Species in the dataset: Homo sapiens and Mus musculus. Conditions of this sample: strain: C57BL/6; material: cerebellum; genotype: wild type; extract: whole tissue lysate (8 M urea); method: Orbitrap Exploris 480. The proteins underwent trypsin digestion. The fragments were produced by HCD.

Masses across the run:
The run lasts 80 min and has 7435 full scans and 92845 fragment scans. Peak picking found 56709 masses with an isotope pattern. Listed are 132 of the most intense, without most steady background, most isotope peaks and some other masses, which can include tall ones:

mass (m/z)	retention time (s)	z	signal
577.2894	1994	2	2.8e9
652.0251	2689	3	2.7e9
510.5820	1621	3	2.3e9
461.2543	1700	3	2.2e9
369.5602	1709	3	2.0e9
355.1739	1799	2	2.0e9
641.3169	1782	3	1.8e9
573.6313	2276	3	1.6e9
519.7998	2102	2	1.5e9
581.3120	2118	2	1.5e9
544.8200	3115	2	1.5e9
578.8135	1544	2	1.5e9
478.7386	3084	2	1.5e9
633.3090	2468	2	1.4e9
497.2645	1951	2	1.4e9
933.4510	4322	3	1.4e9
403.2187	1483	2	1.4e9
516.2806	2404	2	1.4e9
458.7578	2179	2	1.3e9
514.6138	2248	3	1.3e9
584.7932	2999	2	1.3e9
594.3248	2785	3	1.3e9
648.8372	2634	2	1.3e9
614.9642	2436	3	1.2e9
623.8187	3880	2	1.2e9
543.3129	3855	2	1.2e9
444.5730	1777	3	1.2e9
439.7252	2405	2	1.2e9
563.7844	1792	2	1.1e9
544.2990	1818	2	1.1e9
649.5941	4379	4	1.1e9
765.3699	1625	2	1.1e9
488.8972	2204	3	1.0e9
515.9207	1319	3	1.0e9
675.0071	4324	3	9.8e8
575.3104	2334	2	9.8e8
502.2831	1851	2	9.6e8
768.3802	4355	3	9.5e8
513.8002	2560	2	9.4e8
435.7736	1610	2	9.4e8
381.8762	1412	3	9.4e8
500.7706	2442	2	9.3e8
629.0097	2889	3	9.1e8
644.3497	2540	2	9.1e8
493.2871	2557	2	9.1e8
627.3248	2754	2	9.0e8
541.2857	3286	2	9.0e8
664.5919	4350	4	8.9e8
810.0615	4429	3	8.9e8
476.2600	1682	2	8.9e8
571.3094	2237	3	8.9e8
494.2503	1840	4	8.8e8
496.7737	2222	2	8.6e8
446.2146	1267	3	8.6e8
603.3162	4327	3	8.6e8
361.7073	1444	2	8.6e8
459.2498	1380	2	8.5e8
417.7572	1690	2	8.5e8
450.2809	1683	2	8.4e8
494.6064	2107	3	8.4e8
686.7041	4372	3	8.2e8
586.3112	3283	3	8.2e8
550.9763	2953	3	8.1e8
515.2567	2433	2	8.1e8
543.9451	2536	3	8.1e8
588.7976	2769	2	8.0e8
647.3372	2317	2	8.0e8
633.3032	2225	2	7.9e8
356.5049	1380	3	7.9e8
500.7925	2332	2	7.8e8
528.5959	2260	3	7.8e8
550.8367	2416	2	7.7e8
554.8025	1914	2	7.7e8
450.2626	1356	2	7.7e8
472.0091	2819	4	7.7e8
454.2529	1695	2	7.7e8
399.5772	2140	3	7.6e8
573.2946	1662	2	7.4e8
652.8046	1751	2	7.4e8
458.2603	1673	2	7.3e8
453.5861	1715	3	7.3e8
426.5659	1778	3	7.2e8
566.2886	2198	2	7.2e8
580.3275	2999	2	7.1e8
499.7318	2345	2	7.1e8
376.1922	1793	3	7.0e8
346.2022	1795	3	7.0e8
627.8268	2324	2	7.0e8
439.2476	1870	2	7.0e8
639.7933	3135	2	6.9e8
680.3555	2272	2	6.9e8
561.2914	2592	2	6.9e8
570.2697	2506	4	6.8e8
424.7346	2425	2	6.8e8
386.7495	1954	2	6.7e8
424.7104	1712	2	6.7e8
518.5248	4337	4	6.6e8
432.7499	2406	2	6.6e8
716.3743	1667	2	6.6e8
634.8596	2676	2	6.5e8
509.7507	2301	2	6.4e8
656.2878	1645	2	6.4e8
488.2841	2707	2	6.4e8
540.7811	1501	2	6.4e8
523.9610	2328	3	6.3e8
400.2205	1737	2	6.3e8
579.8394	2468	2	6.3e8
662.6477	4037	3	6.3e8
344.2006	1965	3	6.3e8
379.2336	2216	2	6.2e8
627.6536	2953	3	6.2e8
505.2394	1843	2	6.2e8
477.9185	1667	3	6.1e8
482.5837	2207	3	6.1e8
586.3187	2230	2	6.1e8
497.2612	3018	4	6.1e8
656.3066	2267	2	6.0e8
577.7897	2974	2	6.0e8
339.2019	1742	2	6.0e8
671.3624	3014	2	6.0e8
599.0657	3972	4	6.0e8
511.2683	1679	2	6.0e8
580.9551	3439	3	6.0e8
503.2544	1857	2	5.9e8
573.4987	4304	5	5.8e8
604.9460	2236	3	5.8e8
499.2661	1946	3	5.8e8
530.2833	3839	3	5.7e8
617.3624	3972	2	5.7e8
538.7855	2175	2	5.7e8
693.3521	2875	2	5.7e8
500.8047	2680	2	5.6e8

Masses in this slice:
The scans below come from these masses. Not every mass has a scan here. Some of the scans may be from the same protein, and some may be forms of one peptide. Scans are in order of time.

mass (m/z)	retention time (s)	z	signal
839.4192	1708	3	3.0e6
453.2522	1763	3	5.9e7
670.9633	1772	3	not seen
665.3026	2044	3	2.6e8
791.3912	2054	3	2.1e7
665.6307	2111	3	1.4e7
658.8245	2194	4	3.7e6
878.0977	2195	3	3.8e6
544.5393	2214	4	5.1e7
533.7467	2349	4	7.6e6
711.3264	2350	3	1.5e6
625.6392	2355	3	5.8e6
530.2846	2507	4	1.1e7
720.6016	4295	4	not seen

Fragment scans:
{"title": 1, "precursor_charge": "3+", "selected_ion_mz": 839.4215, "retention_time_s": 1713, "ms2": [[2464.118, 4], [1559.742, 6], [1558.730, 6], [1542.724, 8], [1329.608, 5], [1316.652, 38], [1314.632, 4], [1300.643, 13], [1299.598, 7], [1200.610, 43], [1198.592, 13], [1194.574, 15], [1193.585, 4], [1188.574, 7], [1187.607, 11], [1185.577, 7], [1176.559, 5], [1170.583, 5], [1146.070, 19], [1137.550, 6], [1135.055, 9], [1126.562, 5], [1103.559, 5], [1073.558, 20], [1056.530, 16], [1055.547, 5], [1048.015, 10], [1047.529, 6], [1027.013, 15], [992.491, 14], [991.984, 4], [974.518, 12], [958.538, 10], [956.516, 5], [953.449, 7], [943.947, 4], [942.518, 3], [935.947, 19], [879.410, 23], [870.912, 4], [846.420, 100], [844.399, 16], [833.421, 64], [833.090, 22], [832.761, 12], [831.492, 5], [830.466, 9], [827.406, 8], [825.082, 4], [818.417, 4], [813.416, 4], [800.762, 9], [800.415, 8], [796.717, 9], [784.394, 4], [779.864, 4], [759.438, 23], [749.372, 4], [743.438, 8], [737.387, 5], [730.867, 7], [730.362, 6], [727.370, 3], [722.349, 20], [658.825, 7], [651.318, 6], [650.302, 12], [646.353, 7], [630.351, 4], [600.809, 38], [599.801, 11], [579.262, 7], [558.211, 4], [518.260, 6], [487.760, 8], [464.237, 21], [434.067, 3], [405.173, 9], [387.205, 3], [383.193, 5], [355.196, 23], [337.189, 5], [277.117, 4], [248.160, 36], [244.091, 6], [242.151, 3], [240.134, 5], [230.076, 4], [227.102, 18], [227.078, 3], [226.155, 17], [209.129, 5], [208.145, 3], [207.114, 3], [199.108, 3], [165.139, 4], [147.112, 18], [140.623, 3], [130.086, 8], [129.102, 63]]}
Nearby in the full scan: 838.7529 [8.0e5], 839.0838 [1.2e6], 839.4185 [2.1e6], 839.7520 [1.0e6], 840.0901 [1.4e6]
Leading candidate: no confident match

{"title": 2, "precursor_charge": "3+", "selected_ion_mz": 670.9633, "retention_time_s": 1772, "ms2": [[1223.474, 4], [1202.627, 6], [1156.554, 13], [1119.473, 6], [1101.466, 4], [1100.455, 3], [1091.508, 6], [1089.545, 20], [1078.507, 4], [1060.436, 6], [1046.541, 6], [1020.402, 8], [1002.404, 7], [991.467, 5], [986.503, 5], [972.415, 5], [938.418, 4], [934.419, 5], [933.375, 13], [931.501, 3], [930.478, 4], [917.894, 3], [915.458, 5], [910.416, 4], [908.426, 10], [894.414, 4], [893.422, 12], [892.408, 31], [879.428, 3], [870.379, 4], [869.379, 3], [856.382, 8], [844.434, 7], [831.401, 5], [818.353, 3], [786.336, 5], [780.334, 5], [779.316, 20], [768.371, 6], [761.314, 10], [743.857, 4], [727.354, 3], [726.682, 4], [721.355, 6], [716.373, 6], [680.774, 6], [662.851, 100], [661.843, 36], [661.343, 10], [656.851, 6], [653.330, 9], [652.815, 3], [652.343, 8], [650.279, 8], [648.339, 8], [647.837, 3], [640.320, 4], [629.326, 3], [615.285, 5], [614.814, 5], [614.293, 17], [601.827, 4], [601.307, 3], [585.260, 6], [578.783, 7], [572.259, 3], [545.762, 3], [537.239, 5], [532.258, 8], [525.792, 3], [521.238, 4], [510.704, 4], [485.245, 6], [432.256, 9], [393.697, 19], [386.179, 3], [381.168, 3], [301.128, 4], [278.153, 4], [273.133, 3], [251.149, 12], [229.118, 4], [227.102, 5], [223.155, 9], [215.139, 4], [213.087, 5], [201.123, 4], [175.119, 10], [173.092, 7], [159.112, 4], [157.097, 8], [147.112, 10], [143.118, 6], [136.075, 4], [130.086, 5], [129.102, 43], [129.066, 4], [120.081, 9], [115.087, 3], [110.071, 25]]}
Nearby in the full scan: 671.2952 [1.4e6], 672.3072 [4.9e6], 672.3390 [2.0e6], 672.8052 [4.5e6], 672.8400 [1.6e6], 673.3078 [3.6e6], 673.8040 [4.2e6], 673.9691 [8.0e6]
Leading candidate: NRDVEM[Oxidation]GN[Deamidated]SVIEENEMK, confident, 98%
Source protein: Excitatory amino acid transporter 1 (Slc1a3, P56564)
Peak identities: 147.112 y1, 278.153 y2, 521.238 y4, 650.279 y5, 779.316 y6, 892.408 y7, 991.467 y8, 1078.507 y9, 386.179 b3, 485.245 b4, 614.293 b5, 761.314 b6, 381.168 b6^2, 818.353 b7, 933.375 b8, 1020.402 b9, 510.704 b9^2, 1119.473 b10, 129.102 y1-H2O, 130.086 y1-NH3, 869.379 b8-CH4SO, 1002.404 b9-H2O, 1101.466 b10-H2O

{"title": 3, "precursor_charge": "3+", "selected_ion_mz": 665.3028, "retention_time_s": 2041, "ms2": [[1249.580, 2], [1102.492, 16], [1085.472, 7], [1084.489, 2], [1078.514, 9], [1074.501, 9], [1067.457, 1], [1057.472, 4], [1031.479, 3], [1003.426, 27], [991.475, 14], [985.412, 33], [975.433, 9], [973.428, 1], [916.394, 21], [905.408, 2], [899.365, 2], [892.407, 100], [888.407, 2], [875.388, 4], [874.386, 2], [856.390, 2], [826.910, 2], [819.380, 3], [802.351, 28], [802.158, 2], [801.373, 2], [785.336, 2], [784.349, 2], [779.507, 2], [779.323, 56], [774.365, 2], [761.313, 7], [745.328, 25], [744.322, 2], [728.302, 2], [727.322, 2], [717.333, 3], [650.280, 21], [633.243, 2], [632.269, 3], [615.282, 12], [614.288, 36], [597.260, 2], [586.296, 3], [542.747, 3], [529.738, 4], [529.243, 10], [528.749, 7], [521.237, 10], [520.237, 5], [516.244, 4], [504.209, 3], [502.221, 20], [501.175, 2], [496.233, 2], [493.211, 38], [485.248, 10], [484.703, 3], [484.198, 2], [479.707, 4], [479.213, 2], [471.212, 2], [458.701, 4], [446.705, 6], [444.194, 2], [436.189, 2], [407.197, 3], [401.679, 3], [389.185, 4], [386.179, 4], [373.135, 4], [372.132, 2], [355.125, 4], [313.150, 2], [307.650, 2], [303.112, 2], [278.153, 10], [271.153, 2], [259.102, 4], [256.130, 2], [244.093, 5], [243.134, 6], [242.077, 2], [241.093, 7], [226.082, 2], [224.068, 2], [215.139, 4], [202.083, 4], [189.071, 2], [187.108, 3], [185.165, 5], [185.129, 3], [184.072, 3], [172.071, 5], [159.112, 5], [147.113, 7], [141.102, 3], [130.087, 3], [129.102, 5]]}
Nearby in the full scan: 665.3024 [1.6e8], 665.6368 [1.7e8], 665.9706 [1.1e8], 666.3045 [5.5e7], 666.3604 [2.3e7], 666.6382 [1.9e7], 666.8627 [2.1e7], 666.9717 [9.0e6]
Relative to scan 2, this peptide measures about 16.98 Da lighter. Shared peaks include scan 2's y1, y2, y4, y5, y6, y7, y8 and y9. Moved by the same mass, divided by the ion's charge: that scan's b8 to 916.394, b9 to 1003.426, b9^2 to 502.221, b10 to 1102.492.
Leading candidate: NRDVEMGNSVIEENEMK, confident, 99%
Source protein: Excitatory amino acid transporter 1 (Slc1a3, P56564)
Peak identities: 147.113 y1, 278.153 y2, 407.197 y3, 521.237 y4, 650.280 y5, 779.323 y6, 892.407 y7, 446.705 y7^2, 991.475 y8, 1078.514 y9, 1249.580 y11, 271.153 b2, 386.179 b3, 485.248 b4, 614.288 b5, 307.650 b5^2, 745.328 b6, 802.351 b7, 401.679 b7^2, 916.394 b8, 458.701 b8^2, 1003.426 b9, 502.221 b9^2, 1102.492 b10, 129.102 y1-H2O, 130.087 y1-NH3, 389.185 y3-H2O, 504.209 y4-NH3, 632.269 y5-H2O, 761.313 y6-H2O, 875.388 y7-NH3, 597.260 b5-NH3, 727.322 b6-H2O, 728.302 b6-NH3, 784.349 b7-H2O, 899.365 b8-NH3, 985.412 b9-H2O, 493.211 b9-H2O^2, 1084.489 b10-H2O, 1085.472 b10-NH3, 542.747 b10-H2O^2, 586.296 a5, 717.333 a6, 975.433 a9, 1074.501 a10, 159.112 internal SV-CO, 172.071 internal GN, 184.072 internal NS-H2O, 187.108 internal SV, 189.071 internal MG, 202.083 internal NS, 215.139 internal IE-CO, 226.082 internal EN-H2O, 241.093 internal GNS-H2O, 243.134 internal IE, 244.093 internal EN, 259.102 internal GNS, 303.112 internal MGN, 355.125 internal EEN-H2O, 373.135 internal EEN

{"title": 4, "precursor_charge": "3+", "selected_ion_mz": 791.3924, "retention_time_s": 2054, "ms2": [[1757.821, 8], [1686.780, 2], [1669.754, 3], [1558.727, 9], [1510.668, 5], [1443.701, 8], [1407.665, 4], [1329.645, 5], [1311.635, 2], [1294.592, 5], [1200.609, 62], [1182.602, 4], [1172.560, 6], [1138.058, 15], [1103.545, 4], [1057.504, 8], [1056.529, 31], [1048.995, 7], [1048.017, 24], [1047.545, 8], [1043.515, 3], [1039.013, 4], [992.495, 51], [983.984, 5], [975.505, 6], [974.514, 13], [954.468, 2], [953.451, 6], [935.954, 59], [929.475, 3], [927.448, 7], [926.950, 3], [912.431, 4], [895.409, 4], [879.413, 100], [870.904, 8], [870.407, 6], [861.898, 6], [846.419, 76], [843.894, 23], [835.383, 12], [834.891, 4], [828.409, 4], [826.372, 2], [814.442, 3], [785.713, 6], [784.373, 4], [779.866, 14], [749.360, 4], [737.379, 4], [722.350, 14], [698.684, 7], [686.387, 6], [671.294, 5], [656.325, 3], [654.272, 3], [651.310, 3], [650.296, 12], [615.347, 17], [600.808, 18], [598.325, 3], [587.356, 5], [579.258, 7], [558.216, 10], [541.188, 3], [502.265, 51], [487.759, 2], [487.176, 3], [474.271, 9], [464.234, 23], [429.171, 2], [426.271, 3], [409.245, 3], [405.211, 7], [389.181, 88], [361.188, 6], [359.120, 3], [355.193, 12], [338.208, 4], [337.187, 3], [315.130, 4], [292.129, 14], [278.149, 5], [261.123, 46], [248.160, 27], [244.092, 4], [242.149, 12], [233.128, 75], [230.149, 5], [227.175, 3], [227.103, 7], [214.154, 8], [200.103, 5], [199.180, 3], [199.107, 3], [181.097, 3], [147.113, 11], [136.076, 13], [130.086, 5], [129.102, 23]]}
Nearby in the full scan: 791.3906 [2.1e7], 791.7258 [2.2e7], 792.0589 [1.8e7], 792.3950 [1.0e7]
Leading candidate: PYQLIAQDNEPEKPVADSETK, confident, 99%
Source protein: Excitatory amino acid transporter 1 (Slc1a3, P56564)
Peak identities: 147.113 y1, 248.160 y2, 464.234 y4, 579.258 y5, 650.296 y6, 749.360 y7, 846.419 y8, 974.514 y9, 487.759 y9^2, 1103.545 y10, 1200.609 y11, 600.808 y11^2, 1329.645 y12, 1443.701 y13, 722.350 y13^2, 1558.727 y14, 779.866 y14^2, 1686.780 y15, 843.894 y15^2, 1757.821 y16, 879.413 y16^2, 935.954 y17^2, 992.495 y18^2, 1056.529 y19^2, 1138.058 y20^2, 261.123 b2, 389.181 b3, 502.265 b4, 615.347 b5, 686.387 b6, 814.442 b7, 929.475 b8, 1043.515 b9, 1172.560 b10, 129.102 y1-H2O, 130.086 y1-NH3, 230.149 y2-H2O, 828.409 y8-H2O, 1182.602 y11-H2O, 1311.635 y12-H2O, 656.325 y12-H2O^2, 1669.754 y15-NH3, 834.891 y15-H2O^2, 835.383 y15-NH3^2, 870.407 y16-H2O^2, 870.904 y16-NH3^2, 926.950 y17-H2O^2, 927.448 y17-NH3^2, 983.984 y18-NH3^2, 1048.017 y19-NH3^2, 598.325 b5-NH3, 233.128 a2, 361.188 a3, 474.271 a4, 587.356 a5, 785.713 precursor-NH3^3, 199.107 internal EP-CO, 199.180 internal LI-CO, 200.103 internal AQ, 214.154 internal QL-CO, 227.103 internal EP, 227.175 internal LI, 242.149 internal QL, 244.092 internal QD, 292.129 internal YQ, 315.130 internal AQD, 359.120 internal DNE, 405.211 internal YQL, 426.271 internal QLIA, 429.171 internal AQDN, 487.176 internal QDNE, 136.076 immonium Y

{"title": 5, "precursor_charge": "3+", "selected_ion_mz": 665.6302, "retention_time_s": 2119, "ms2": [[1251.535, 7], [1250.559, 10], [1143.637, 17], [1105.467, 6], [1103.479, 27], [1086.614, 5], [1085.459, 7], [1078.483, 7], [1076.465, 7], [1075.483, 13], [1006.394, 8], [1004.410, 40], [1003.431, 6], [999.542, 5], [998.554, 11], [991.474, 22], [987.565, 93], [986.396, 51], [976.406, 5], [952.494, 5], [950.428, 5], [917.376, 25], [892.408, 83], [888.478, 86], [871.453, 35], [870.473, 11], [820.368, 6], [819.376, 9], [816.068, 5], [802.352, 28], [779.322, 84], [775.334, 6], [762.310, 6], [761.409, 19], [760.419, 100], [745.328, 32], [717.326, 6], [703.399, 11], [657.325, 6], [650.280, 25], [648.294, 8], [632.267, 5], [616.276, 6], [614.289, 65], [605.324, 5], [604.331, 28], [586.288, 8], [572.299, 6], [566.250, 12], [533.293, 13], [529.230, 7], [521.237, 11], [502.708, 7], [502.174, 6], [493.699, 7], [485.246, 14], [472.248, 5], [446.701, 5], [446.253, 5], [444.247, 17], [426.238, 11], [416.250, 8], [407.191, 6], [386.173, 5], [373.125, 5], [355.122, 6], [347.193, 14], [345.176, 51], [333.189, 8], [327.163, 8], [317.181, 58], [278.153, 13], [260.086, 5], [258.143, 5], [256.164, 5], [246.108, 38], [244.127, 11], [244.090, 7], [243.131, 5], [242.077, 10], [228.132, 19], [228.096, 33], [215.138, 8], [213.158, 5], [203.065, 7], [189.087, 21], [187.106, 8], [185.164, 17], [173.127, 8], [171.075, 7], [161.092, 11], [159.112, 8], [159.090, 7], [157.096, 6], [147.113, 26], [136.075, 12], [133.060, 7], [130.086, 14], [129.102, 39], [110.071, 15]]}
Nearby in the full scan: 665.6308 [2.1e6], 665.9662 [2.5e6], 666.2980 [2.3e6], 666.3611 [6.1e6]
Against scan 3, this peptide measures about 0.98 Da heavier. Shared peaks include that scan's y2, y3, y4, y5, y6, y7, y7^2 and y8. Moved by the same mass, divided by the ion's charge: that scan's b8 to 917.376, b9 to 1004.410, b9^2 to 502.708, b10 to 1103.479, y11 to 1250.559.
Leading candidate: NRDVEMGN[Deamidated]SVIEENEMK, confident, 99%
Source protein: Excitatory amino acid transporter 1 (Slc1a3, P56564)
Peak identities: 147.113 y1, 278.153 y2, 407.191 y3, 521.237 y4, 650.280 y5, 779.322 y6, 892.408 y7, 446.701 y7^2, 991.474 y8, 1250.559 y11, 386.173 b3, 485.246 b4, 614.289 b5, 745.328 b6, 802.352 b7, 917.376 b8, 1004.410 b9, 502.708 b9^2, 1103.479 b10, 129.102 y1-H2O, 130.086 y1-NH3, 632.267 y5-H2O, 986.396 b9-H2O, 493.699 b9-H2O^2, 1085.459 b10-H2O, 1075.483 a10, 242.077 internal GN[Deamidated]S-H2O, 260.086 internal GN[Deamidated]S, 502.174 internal EENE

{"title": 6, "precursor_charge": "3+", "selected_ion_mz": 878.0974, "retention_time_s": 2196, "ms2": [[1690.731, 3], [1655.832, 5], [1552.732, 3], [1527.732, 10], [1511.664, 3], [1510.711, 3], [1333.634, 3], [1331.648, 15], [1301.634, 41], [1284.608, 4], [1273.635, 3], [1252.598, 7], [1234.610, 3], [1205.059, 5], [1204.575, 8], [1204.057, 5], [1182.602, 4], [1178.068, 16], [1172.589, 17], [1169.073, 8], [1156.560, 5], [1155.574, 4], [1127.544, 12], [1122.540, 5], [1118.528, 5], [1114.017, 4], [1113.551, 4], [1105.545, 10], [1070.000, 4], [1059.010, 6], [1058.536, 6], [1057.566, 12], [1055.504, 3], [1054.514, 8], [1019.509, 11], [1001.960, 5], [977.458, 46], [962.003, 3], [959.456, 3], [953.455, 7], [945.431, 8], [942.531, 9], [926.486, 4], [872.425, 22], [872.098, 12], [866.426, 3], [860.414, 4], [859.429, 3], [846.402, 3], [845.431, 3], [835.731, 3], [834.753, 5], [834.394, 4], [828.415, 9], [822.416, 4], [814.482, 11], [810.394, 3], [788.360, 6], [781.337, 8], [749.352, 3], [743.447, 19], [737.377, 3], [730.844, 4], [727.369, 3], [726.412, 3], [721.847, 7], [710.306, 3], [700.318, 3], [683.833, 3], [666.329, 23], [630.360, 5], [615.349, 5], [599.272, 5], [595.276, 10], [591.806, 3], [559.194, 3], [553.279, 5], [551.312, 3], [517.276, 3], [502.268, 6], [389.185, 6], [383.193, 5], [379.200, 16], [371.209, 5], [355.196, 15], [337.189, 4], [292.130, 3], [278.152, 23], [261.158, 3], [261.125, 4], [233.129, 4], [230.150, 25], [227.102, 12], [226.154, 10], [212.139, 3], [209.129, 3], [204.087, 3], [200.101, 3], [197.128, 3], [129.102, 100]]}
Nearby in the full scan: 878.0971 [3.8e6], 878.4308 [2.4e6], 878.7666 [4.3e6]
Leading candidate: KPYQLIAQDN[Deamidated]EPEKPVADSETKM, confident, 99%
Source protein: Excitatory amino acid transporter 1 (Slc1a3, P56564)
Peak identities: 278.152 y2, 379.200 y3, 595.276 y5, 710.306 y6, 781.337 y7, 977.458 y9, 1105.545 y10, 553.279 y10^2, 1234.610 y11, 1331.648 y12, 666.329 y12^2, 730.844 y13^2, 788.360 y14^2, 1690.731 y15, 945.431 y17^2, 1001.960 y18^2, 1122.540 y20^2, 1204.057 y21^2, 1252.598 y22^2, 226.154 b2, 517.276 b4, 630.360 b5, 743.447 b6, 814.482 b7, 942.531 b8, 1057.566 b9, 1172.589 b10, 1301.634 b11, 1527.732 b13, 1655.832 b14, 828.415 b14^2, 926.486 b16^2, 962.003 b17^2, 1019.509 b18^2, 1127.544 b20^2, 1178.068 b21^2, 261.125 y2-NH3, 959.456 y9-H2O, 721.847 y13-H2O^2, 1114.017 y20-NH3^2, 209.129 b2-NH3, 371.209 b3-H2O, 726.412 b6-NH3, 1155.574 b10-NH3, 1284.608 b11-NH3, 1510.711 b13-NH3, 1054.514 b19-NH3^2, 1118.528 b20-H2O^2, 1169.073 b21-H2O^2, 1273.635 a11, 872.098 precursor-H2O^3, 872.425 precursor-NH3^3, 197.128 internal PV, 200.101 internal AQ, 212.139 internal TK-H2O, 227.102 internal EP, 230.150 internal TK, 292.130 internal YQ, 337.189 internal PEK-H2O, 355.196 internal PEK, 383.193 internal PVAD, 502.268 internal PYQL, 615.349 internal PYQLI

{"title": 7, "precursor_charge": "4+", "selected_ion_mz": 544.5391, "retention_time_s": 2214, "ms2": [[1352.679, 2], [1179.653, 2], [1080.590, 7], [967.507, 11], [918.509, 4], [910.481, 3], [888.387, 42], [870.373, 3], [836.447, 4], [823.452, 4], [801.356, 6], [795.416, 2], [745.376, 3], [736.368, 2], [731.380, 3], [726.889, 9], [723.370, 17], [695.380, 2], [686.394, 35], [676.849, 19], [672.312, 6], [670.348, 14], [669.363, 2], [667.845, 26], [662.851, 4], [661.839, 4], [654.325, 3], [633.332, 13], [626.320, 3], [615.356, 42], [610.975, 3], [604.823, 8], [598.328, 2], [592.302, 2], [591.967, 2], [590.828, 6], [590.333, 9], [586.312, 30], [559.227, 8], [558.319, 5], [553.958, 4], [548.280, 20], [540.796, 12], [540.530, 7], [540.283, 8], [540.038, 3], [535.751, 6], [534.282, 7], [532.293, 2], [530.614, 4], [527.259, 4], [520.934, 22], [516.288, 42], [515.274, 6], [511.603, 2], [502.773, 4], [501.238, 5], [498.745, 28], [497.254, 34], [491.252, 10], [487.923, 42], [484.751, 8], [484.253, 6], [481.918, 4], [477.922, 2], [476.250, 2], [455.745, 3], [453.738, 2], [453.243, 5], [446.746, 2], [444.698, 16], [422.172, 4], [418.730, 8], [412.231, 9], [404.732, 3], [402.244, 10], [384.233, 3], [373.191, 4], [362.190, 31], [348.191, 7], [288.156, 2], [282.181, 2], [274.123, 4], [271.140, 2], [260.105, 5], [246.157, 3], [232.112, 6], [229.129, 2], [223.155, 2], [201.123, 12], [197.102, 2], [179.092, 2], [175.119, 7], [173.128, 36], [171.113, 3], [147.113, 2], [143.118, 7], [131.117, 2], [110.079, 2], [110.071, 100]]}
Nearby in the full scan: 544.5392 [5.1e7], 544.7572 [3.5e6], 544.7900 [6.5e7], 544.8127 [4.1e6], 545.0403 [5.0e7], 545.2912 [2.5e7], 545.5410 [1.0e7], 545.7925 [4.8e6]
Leading candidate: RINMAHLC[Carbamidomethyl]VIGSHAVNGVAR, confident, 99%
Source protein: Glycogen phosphorylase, brain form (Pygb, Q8CI94)
Peak identities: 175.119 y1, 246.157 y2, 402.244 y4, 516.288 y5, 615.356 y6, 686.394 y7, 823.452 y8, 412.231 y8^2, 910.481 y9, 455.745 y9^2, 967.507 y10, 484.253 y10^2, 1080.590 y11, 540.796 y11^2, 1179.653 y12, 590.333 y12^2, 670.348 y13^2, 726.889 y14^2, 795.416 y15^2, 530.614 y15^3, 384.233 b3, 515.274 b4, 586.312 b5, 723.370 b6, 362.190 b6^2, 836.447 b7, 418.730 b7^2, 498.745 b8^2, 548.280 b9^2, 604.823 b10^2, 633.332 b11^2, 1352.679 b12, 676.849 b12^2, 745.376 b13^2, 497.254 b13^3, 520.934 b14^3, 553.958 b15^3, 591.967 b16^3, 610.975 b17^3, 229.129 y2-NH3, 598.328 y6-NH3, 669.363 y7-NH3, 446.746 y9-H2O^2, 661.839 y13-NH3^2, 667.845 b12-H2O^2, 736.368 b13-H2O^2, 558.319 a5, 695.380 a6, 540.038 precursor-H2O^4, 540.283 precursor-NH3^4, 143.118 internal IG-CO, 171.113 internal IG, 232.112 internal C[Carbamidomethyl]V-CO, 260.105 internal C[Carbamidomethyl]V, 271.140 internal VNG, 274.123 internal LC[Carbamidomethyl], 373.191 internal LC[Carbamidomethyl]V, 110.071 immonium H, 540.530 precursor-NH3^4 iso1, 592.302 b16^3 iso1

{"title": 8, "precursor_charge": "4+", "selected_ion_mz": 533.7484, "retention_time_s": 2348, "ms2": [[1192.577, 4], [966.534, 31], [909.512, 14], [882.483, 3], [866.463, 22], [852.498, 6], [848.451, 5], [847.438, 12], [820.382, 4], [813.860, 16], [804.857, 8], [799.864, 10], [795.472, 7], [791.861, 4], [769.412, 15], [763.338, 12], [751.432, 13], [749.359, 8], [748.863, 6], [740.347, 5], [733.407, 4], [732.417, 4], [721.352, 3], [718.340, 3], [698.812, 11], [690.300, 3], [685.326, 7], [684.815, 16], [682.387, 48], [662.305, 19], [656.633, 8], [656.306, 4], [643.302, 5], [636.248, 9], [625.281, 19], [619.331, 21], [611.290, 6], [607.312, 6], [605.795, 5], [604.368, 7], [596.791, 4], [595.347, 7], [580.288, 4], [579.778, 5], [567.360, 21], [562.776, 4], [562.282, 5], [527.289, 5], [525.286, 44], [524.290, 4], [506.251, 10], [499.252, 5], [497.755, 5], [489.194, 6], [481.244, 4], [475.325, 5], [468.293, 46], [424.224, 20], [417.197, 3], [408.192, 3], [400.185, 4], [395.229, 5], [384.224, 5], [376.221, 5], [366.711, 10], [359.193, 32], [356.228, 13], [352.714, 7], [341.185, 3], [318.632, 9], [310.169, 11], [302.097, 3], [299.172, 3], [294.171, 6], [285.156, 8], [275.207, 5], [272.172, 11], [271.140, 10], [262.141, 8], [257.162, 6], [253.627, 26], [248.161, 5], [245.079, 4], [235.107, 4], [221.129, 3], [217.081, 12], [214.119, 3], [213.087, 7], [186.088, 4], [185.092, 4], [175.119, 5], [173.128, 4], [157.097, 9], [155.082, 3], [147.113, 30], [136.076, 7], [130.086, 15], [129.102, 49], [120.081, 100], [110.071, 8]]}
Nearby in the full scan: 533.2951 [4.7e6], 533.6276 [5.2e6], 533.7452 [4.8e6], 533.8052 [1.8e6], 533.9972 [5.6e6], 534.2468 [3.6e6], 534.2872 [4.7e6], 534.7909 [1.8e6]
Leading candidate: FGC[Carbamidomethyl]RDPVRTC[Carbamidomethyl]FETFPDK, confident, 99%
Source protein: Glycogen phosphorylase, brain form (Pygb, Q8CI94)
Peak identities: 147.113 y1, 262.141 y2, 359.193 y3, 607.312 y5, 748.863 y12^2, 643.302 y15^3, 662.305 y16^3, 636.248 b5, 318.632 b5^2, 625.281 b10^2, 417.197 b10^3, 698.812 b11^2, 763.338 b12^2, 813.860 b13^2, 129.102 y1-H2O, 130.086 y1-NH3, 341.185 y3-H2O, 718.340 y6-H2O, 740.347 y12-NH3^2, 690.300 b11-NH3^2, 804.857 b13-H2O^2, 120.081 immonium F, 749.359 y12^2 iso1
Probably co-isolated: VGGGIDVPVPR, charge 2, m/z 533.30; its peaks: 157.097 b2, 175.119 y1, 214.119 b3, 271.140 b4, 272.172 y2, 384.224 b5, 468.293 y4, 499.252 b6, 567.360 y5, 682.387 y6, 795.472 y7, 852.498 y8, 909.512 y9, 966.534 y10

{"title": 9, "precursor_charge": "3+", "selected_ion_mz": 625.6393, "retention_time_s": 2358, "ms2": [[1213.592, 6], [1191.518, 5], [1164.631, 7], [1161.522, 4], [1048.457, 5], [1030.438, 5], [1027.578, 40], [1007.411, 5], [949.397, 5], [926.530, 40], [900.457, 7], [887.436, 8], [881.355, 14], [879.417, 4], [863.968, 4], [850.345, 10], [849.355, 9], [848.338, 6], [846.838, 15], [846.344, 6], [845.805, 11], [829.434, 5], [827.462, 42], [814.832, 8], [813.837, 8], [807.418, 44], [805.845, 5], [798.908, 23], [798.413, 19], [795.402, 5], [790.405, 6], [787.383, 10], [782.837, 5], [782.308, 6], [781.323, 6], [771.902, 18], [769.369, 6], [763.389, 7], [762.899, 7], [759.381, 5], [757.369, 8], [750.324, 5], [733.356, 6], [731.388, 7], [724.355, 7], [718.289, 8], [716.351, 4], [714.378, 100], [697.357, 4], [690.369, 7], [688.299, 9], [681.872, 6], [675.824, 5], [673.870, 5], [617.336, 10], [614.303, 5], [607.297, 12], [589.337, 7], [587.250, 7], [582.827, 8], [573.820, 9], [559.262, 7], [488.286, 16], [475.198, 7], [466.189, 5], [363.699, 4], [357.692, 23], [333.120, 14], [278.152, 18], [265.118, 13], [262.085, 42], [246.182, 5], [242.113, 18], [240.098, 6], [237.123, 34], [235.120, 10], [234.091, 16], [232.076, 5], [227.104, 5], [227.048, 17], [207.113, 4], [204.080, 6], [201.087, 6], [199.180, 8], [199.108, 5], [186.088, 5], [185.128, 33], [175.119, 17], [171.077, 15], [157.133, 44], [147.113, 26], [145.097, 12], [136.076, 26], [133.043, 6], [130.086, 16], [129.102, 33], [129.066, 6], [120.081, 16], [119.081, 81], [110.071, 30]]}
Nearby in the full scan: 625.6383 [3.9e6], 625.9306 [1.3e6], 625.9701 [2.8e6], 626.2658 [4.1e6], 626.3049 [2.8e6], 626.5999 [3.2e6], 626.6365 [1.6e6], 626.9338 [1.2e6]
Leading candidate: TC[Carbamidomethyl]AYTNHTVLPEALER, confident, 99%
Source protein: Glycogen phosphorylase, brain form (Pygb, Q8CI94) (or a close relative)
Peak identities: 175.119 y1, 488.286 y4, 617.336 y5, 714.378 y6, 357.692 y6^2, 827.462 y7, 926.530 y8, 1027.578 y9, 1164.631 y10, 582.827 y10^2, 690.369 y12^2, 771.902 y13^2, 807.418 y14^2, 887.436 y15^2, 262.085 b2, 333.120 b3, 848.338 b7, 949.397 b8, 475.198 b8^2, 1048.457 b9, 1161.522 b10, 697.357 y6-NH3, 573.820 y10-H2O^2, 762.899 y13-H2O^2, 763.389 y13-NH3^2, 798.413 y14-H2O^2, 798.908 y14-NH3^2, 466.189 b8-H2O^2, 1030.438 b9-H2O, 234.091 a2, 157.133 internal AL-CO, 185.128 internal AL, 199.108 internal PE-CO, 201.087 internal EA, 204.080 internal C[Carbamidomethyl]A-CO, 227.104 internal PE, 232.076 internal C[Carbamidomethyl]A, 237.123 internal YT-CO, 265.118 internal YT, 110.071 immonium H, 133.043 immonium C(cam), 136.076 immonium Y

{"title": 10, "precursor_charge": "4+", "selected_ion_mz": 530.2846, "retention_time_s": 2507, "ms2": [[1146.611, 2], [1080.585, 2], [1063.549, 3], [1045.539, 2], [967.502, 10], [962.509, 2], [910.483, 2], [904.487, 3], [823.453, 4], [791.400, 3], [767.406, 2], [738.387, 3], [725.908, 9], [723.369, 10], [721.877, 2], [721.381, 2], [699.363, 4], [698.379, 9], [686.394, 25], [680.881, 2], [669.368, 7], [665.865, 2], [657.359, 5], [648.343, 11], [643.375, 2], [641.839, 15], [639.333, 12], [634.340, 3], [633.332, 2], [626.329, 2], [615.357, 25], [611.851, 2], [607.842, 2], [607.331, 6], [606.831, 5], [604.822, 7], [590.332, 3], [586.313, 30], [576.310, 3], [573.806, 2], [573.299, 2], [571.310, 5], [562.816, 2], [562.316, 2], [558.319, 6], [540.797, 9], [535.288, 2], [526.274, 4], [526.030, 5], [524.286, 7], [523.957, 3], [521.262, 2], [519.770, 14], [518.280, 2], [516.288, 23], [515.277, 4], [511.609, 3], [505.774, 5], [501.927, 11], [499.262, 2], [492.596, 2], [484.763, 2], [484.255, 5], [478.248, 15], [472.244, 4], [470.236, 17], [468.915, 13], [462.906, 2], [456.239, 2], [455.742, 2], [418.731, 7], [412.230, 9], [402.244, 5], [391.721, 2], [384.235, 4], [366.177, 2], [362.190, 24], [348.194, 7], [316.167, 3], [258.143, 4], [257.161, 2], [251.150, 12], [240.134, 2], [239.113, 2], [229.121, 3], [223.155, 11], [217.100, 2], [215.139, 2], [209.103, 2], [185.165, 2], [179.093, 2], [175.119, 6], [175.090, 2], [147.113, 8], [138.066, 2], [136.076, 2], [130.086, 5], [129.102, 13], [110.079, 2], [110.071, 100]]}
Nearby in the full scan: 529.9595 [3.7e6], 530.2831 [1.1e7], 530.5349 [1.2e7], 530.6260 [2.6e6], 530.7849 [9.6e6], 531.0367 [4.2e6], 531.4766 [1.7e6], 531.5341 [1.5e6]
Against scan 7, the neutral mass is about 57.02 Da lighter. The peaks in common include scan 7's y8^2, y9, y9^2, y10, y10^2, y11, y11^2 and y12^2. Moved by the same mass, divided by the ion's charge: that scan's b8^2 to 470.236, b9^2 to 519.770, b10^2 to 576.310, b11^2 to 604.822, b12^2 to 648.343.
Leading candidate: RINMAHLCVIGSHAVNGVAR, confident, 99%
Source protein: Glycogen phosphorylase, brain form (Pygb, Q8CI94)
Peak identities: 175.119 y1, 402.244 y4, 516.288 y5, 615.357 y6, 686.394 y7, 823.453 y8, 412.230 y8^2, 910.483 y9, 455.742 y9^2, 967.502 y10, 484.255 y10^2, 1080.585 y11, 540.797 y11^2, 590.332 y12^2, 641.839 y13^2, 698.379 y14^2, 511.609 y15^3, 535.288 y16^3, 384.235 b3, 515.277 b4, 258.143 b4^2, 586.313 b5, 723.369 b6, 362.190 b6^2, 418.731 b7^2, 470.236 b8^2, 519.770 b9^2, 576.310 b10^2, 604.822 b11^2, 648.343 b12^2, 478.248 b13^3, 501.927 b14^3, 499.262 y5-NH3, 669.368 y7-NH3, 639.333 b12-H2O^2, 558.319 a5, 526.030 precursor-NH3^4, 209.103 internal AH, 217.100 internal LC, 223.155 internal HL-CO, 251.150 internal HL, 316.167 internal LCV, 110.071 immonium H

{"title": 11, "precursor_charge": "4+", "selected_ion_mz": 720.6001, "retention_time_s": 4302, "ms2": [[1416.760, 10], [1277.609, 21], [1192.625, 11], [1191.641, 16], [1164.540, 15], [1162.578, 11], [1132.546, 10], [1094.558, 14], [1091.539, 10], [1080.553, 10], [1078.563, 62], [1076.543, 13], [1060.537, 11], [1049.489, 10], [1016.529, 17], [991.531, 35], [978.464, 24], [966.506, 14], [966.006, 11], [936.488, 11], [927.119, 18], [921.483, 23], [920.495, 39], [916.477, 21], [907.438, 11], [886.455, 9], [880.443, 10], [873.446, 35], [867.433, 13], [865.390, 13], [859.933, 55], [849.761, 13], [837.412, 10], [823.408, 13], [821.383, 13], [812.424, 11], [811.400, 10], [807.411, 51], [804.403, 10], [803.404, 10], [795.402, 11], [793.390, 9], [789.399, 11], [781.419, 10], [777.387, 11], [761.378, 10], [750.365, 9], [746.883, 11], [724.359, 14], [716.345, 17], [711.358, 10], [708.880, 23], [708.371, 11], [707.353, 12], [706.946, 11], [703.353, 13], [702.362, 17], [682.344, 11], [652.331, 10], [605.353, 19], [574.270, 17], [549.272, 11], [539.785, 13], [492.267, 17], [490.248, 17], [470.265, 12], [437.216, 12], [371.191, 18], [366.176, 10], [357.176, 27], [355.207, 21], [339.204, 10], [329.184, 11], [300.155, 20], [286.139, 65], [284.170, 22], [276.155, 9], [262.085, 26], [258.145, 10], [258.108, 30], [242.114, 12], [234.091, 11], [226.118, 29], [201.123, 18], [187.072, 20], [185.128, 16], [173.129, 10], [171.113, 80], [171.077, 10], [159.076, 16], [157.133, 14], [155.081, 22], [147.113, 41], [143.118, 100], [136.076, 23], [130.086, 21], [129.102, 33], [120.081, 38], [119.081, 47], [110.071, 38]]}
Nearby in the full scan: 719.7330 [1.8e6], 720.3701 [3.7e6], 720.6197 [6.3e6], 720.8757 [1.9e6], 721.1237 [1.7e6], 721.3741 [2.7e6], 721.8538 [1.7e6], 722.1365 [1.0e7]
Leading candidate: TC[Carbamidomethyl]AYTNHTVLPEALERWPVSMFEK, confident, 99%
Source protein: Glycogen phosphorylase, brain form (Pygb, Q8CI94)
Peak identities: 147.113 y1, 276.155 y2, 837.412 y7, 711.358 y11^2, 746.883 y12^2, 811.400 y13^2, 859.933 y14^2, 916.477 y15^2, 966.006 y16^2, 1016.529 y17^2, 795.402 y20^3, 849.761 y21^3, 873.446 y22^3, 262.085 b2, 129.102 y1-H2O, 130.086 y1-NH3, 258.145 y2-H2O, 1162.578 y9-NH3, 702.362 y11-H2O^2, 1076.543 y18-NH3^2, 234.091 a2, 716.345 precursor-NH3^4, 110.071 immonium H, 120.081 immonium F, 136.076 immonium Y, 966.506 y16^2 iso1

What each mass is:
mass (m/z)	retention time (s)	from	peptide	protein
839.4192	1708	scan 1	not assigned	-
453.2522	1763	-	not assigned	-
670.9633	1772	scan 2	NRDVEM[Oxidation]GN[Deamidated]SVIEENEMK	Slc1a3
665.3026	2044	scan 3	NRDVEMGNSVIEENEMK	Slc1a3
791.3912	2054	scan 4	PYQLIAQDNEPEKPVADSETK	Slc1a3
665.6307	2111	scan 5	NRDVEMGN[Deamidated]SVIEENEMK	Slc1a3
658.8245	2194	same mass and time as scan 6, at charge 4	KPYQLIAQDN[Deamidated]EPEKPVADSETKM	Slc1a3
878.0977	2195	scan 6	KPYQLIAQDN[Deamidated]EPEKPVADSETKM	Slc1a3
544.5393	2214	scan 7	RINMAHLC[Carbamidomethyl]VIGSHAVNGVAR	Pygb
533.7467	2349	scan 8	FGC[Carbamidomethyl]RDPVRTC[Carbamidomethyl]FETFPDK	Pygb
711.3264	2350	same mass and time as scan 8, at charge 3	FGC[Carbamidomethyl]RDPVRTC[Carbamidomethyl]FETFPDK	Pygb
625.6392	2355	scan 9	TC[Carbamidomethyl]AYTNHTVLPEALER	Pygb (or a close relative)
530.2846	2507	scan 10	RINMAHLCVIGSHAVNGVAR	Pygb
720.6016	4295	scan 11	TC[Carbamidomethyl]AYTNHTVLPEALERWPVSMFEK	Pygb

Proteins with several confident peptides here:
- Scans 2, 3, 4, 5 and 6: 3 peptides of Excitatory amino acid transporter 1 (Slc1a3, P56564). These scans cover residues 504-543 of its 543 residues.
- Scans 7, 8, 9, 10 and 11: 4 peptides of Glycogen phosphorylase, brain form (Pygb, Q8CI94). These scans cover residues 317-333, 372-395 and 439-458 of its 843 residues. 1 of the peptides could also come from a close relative.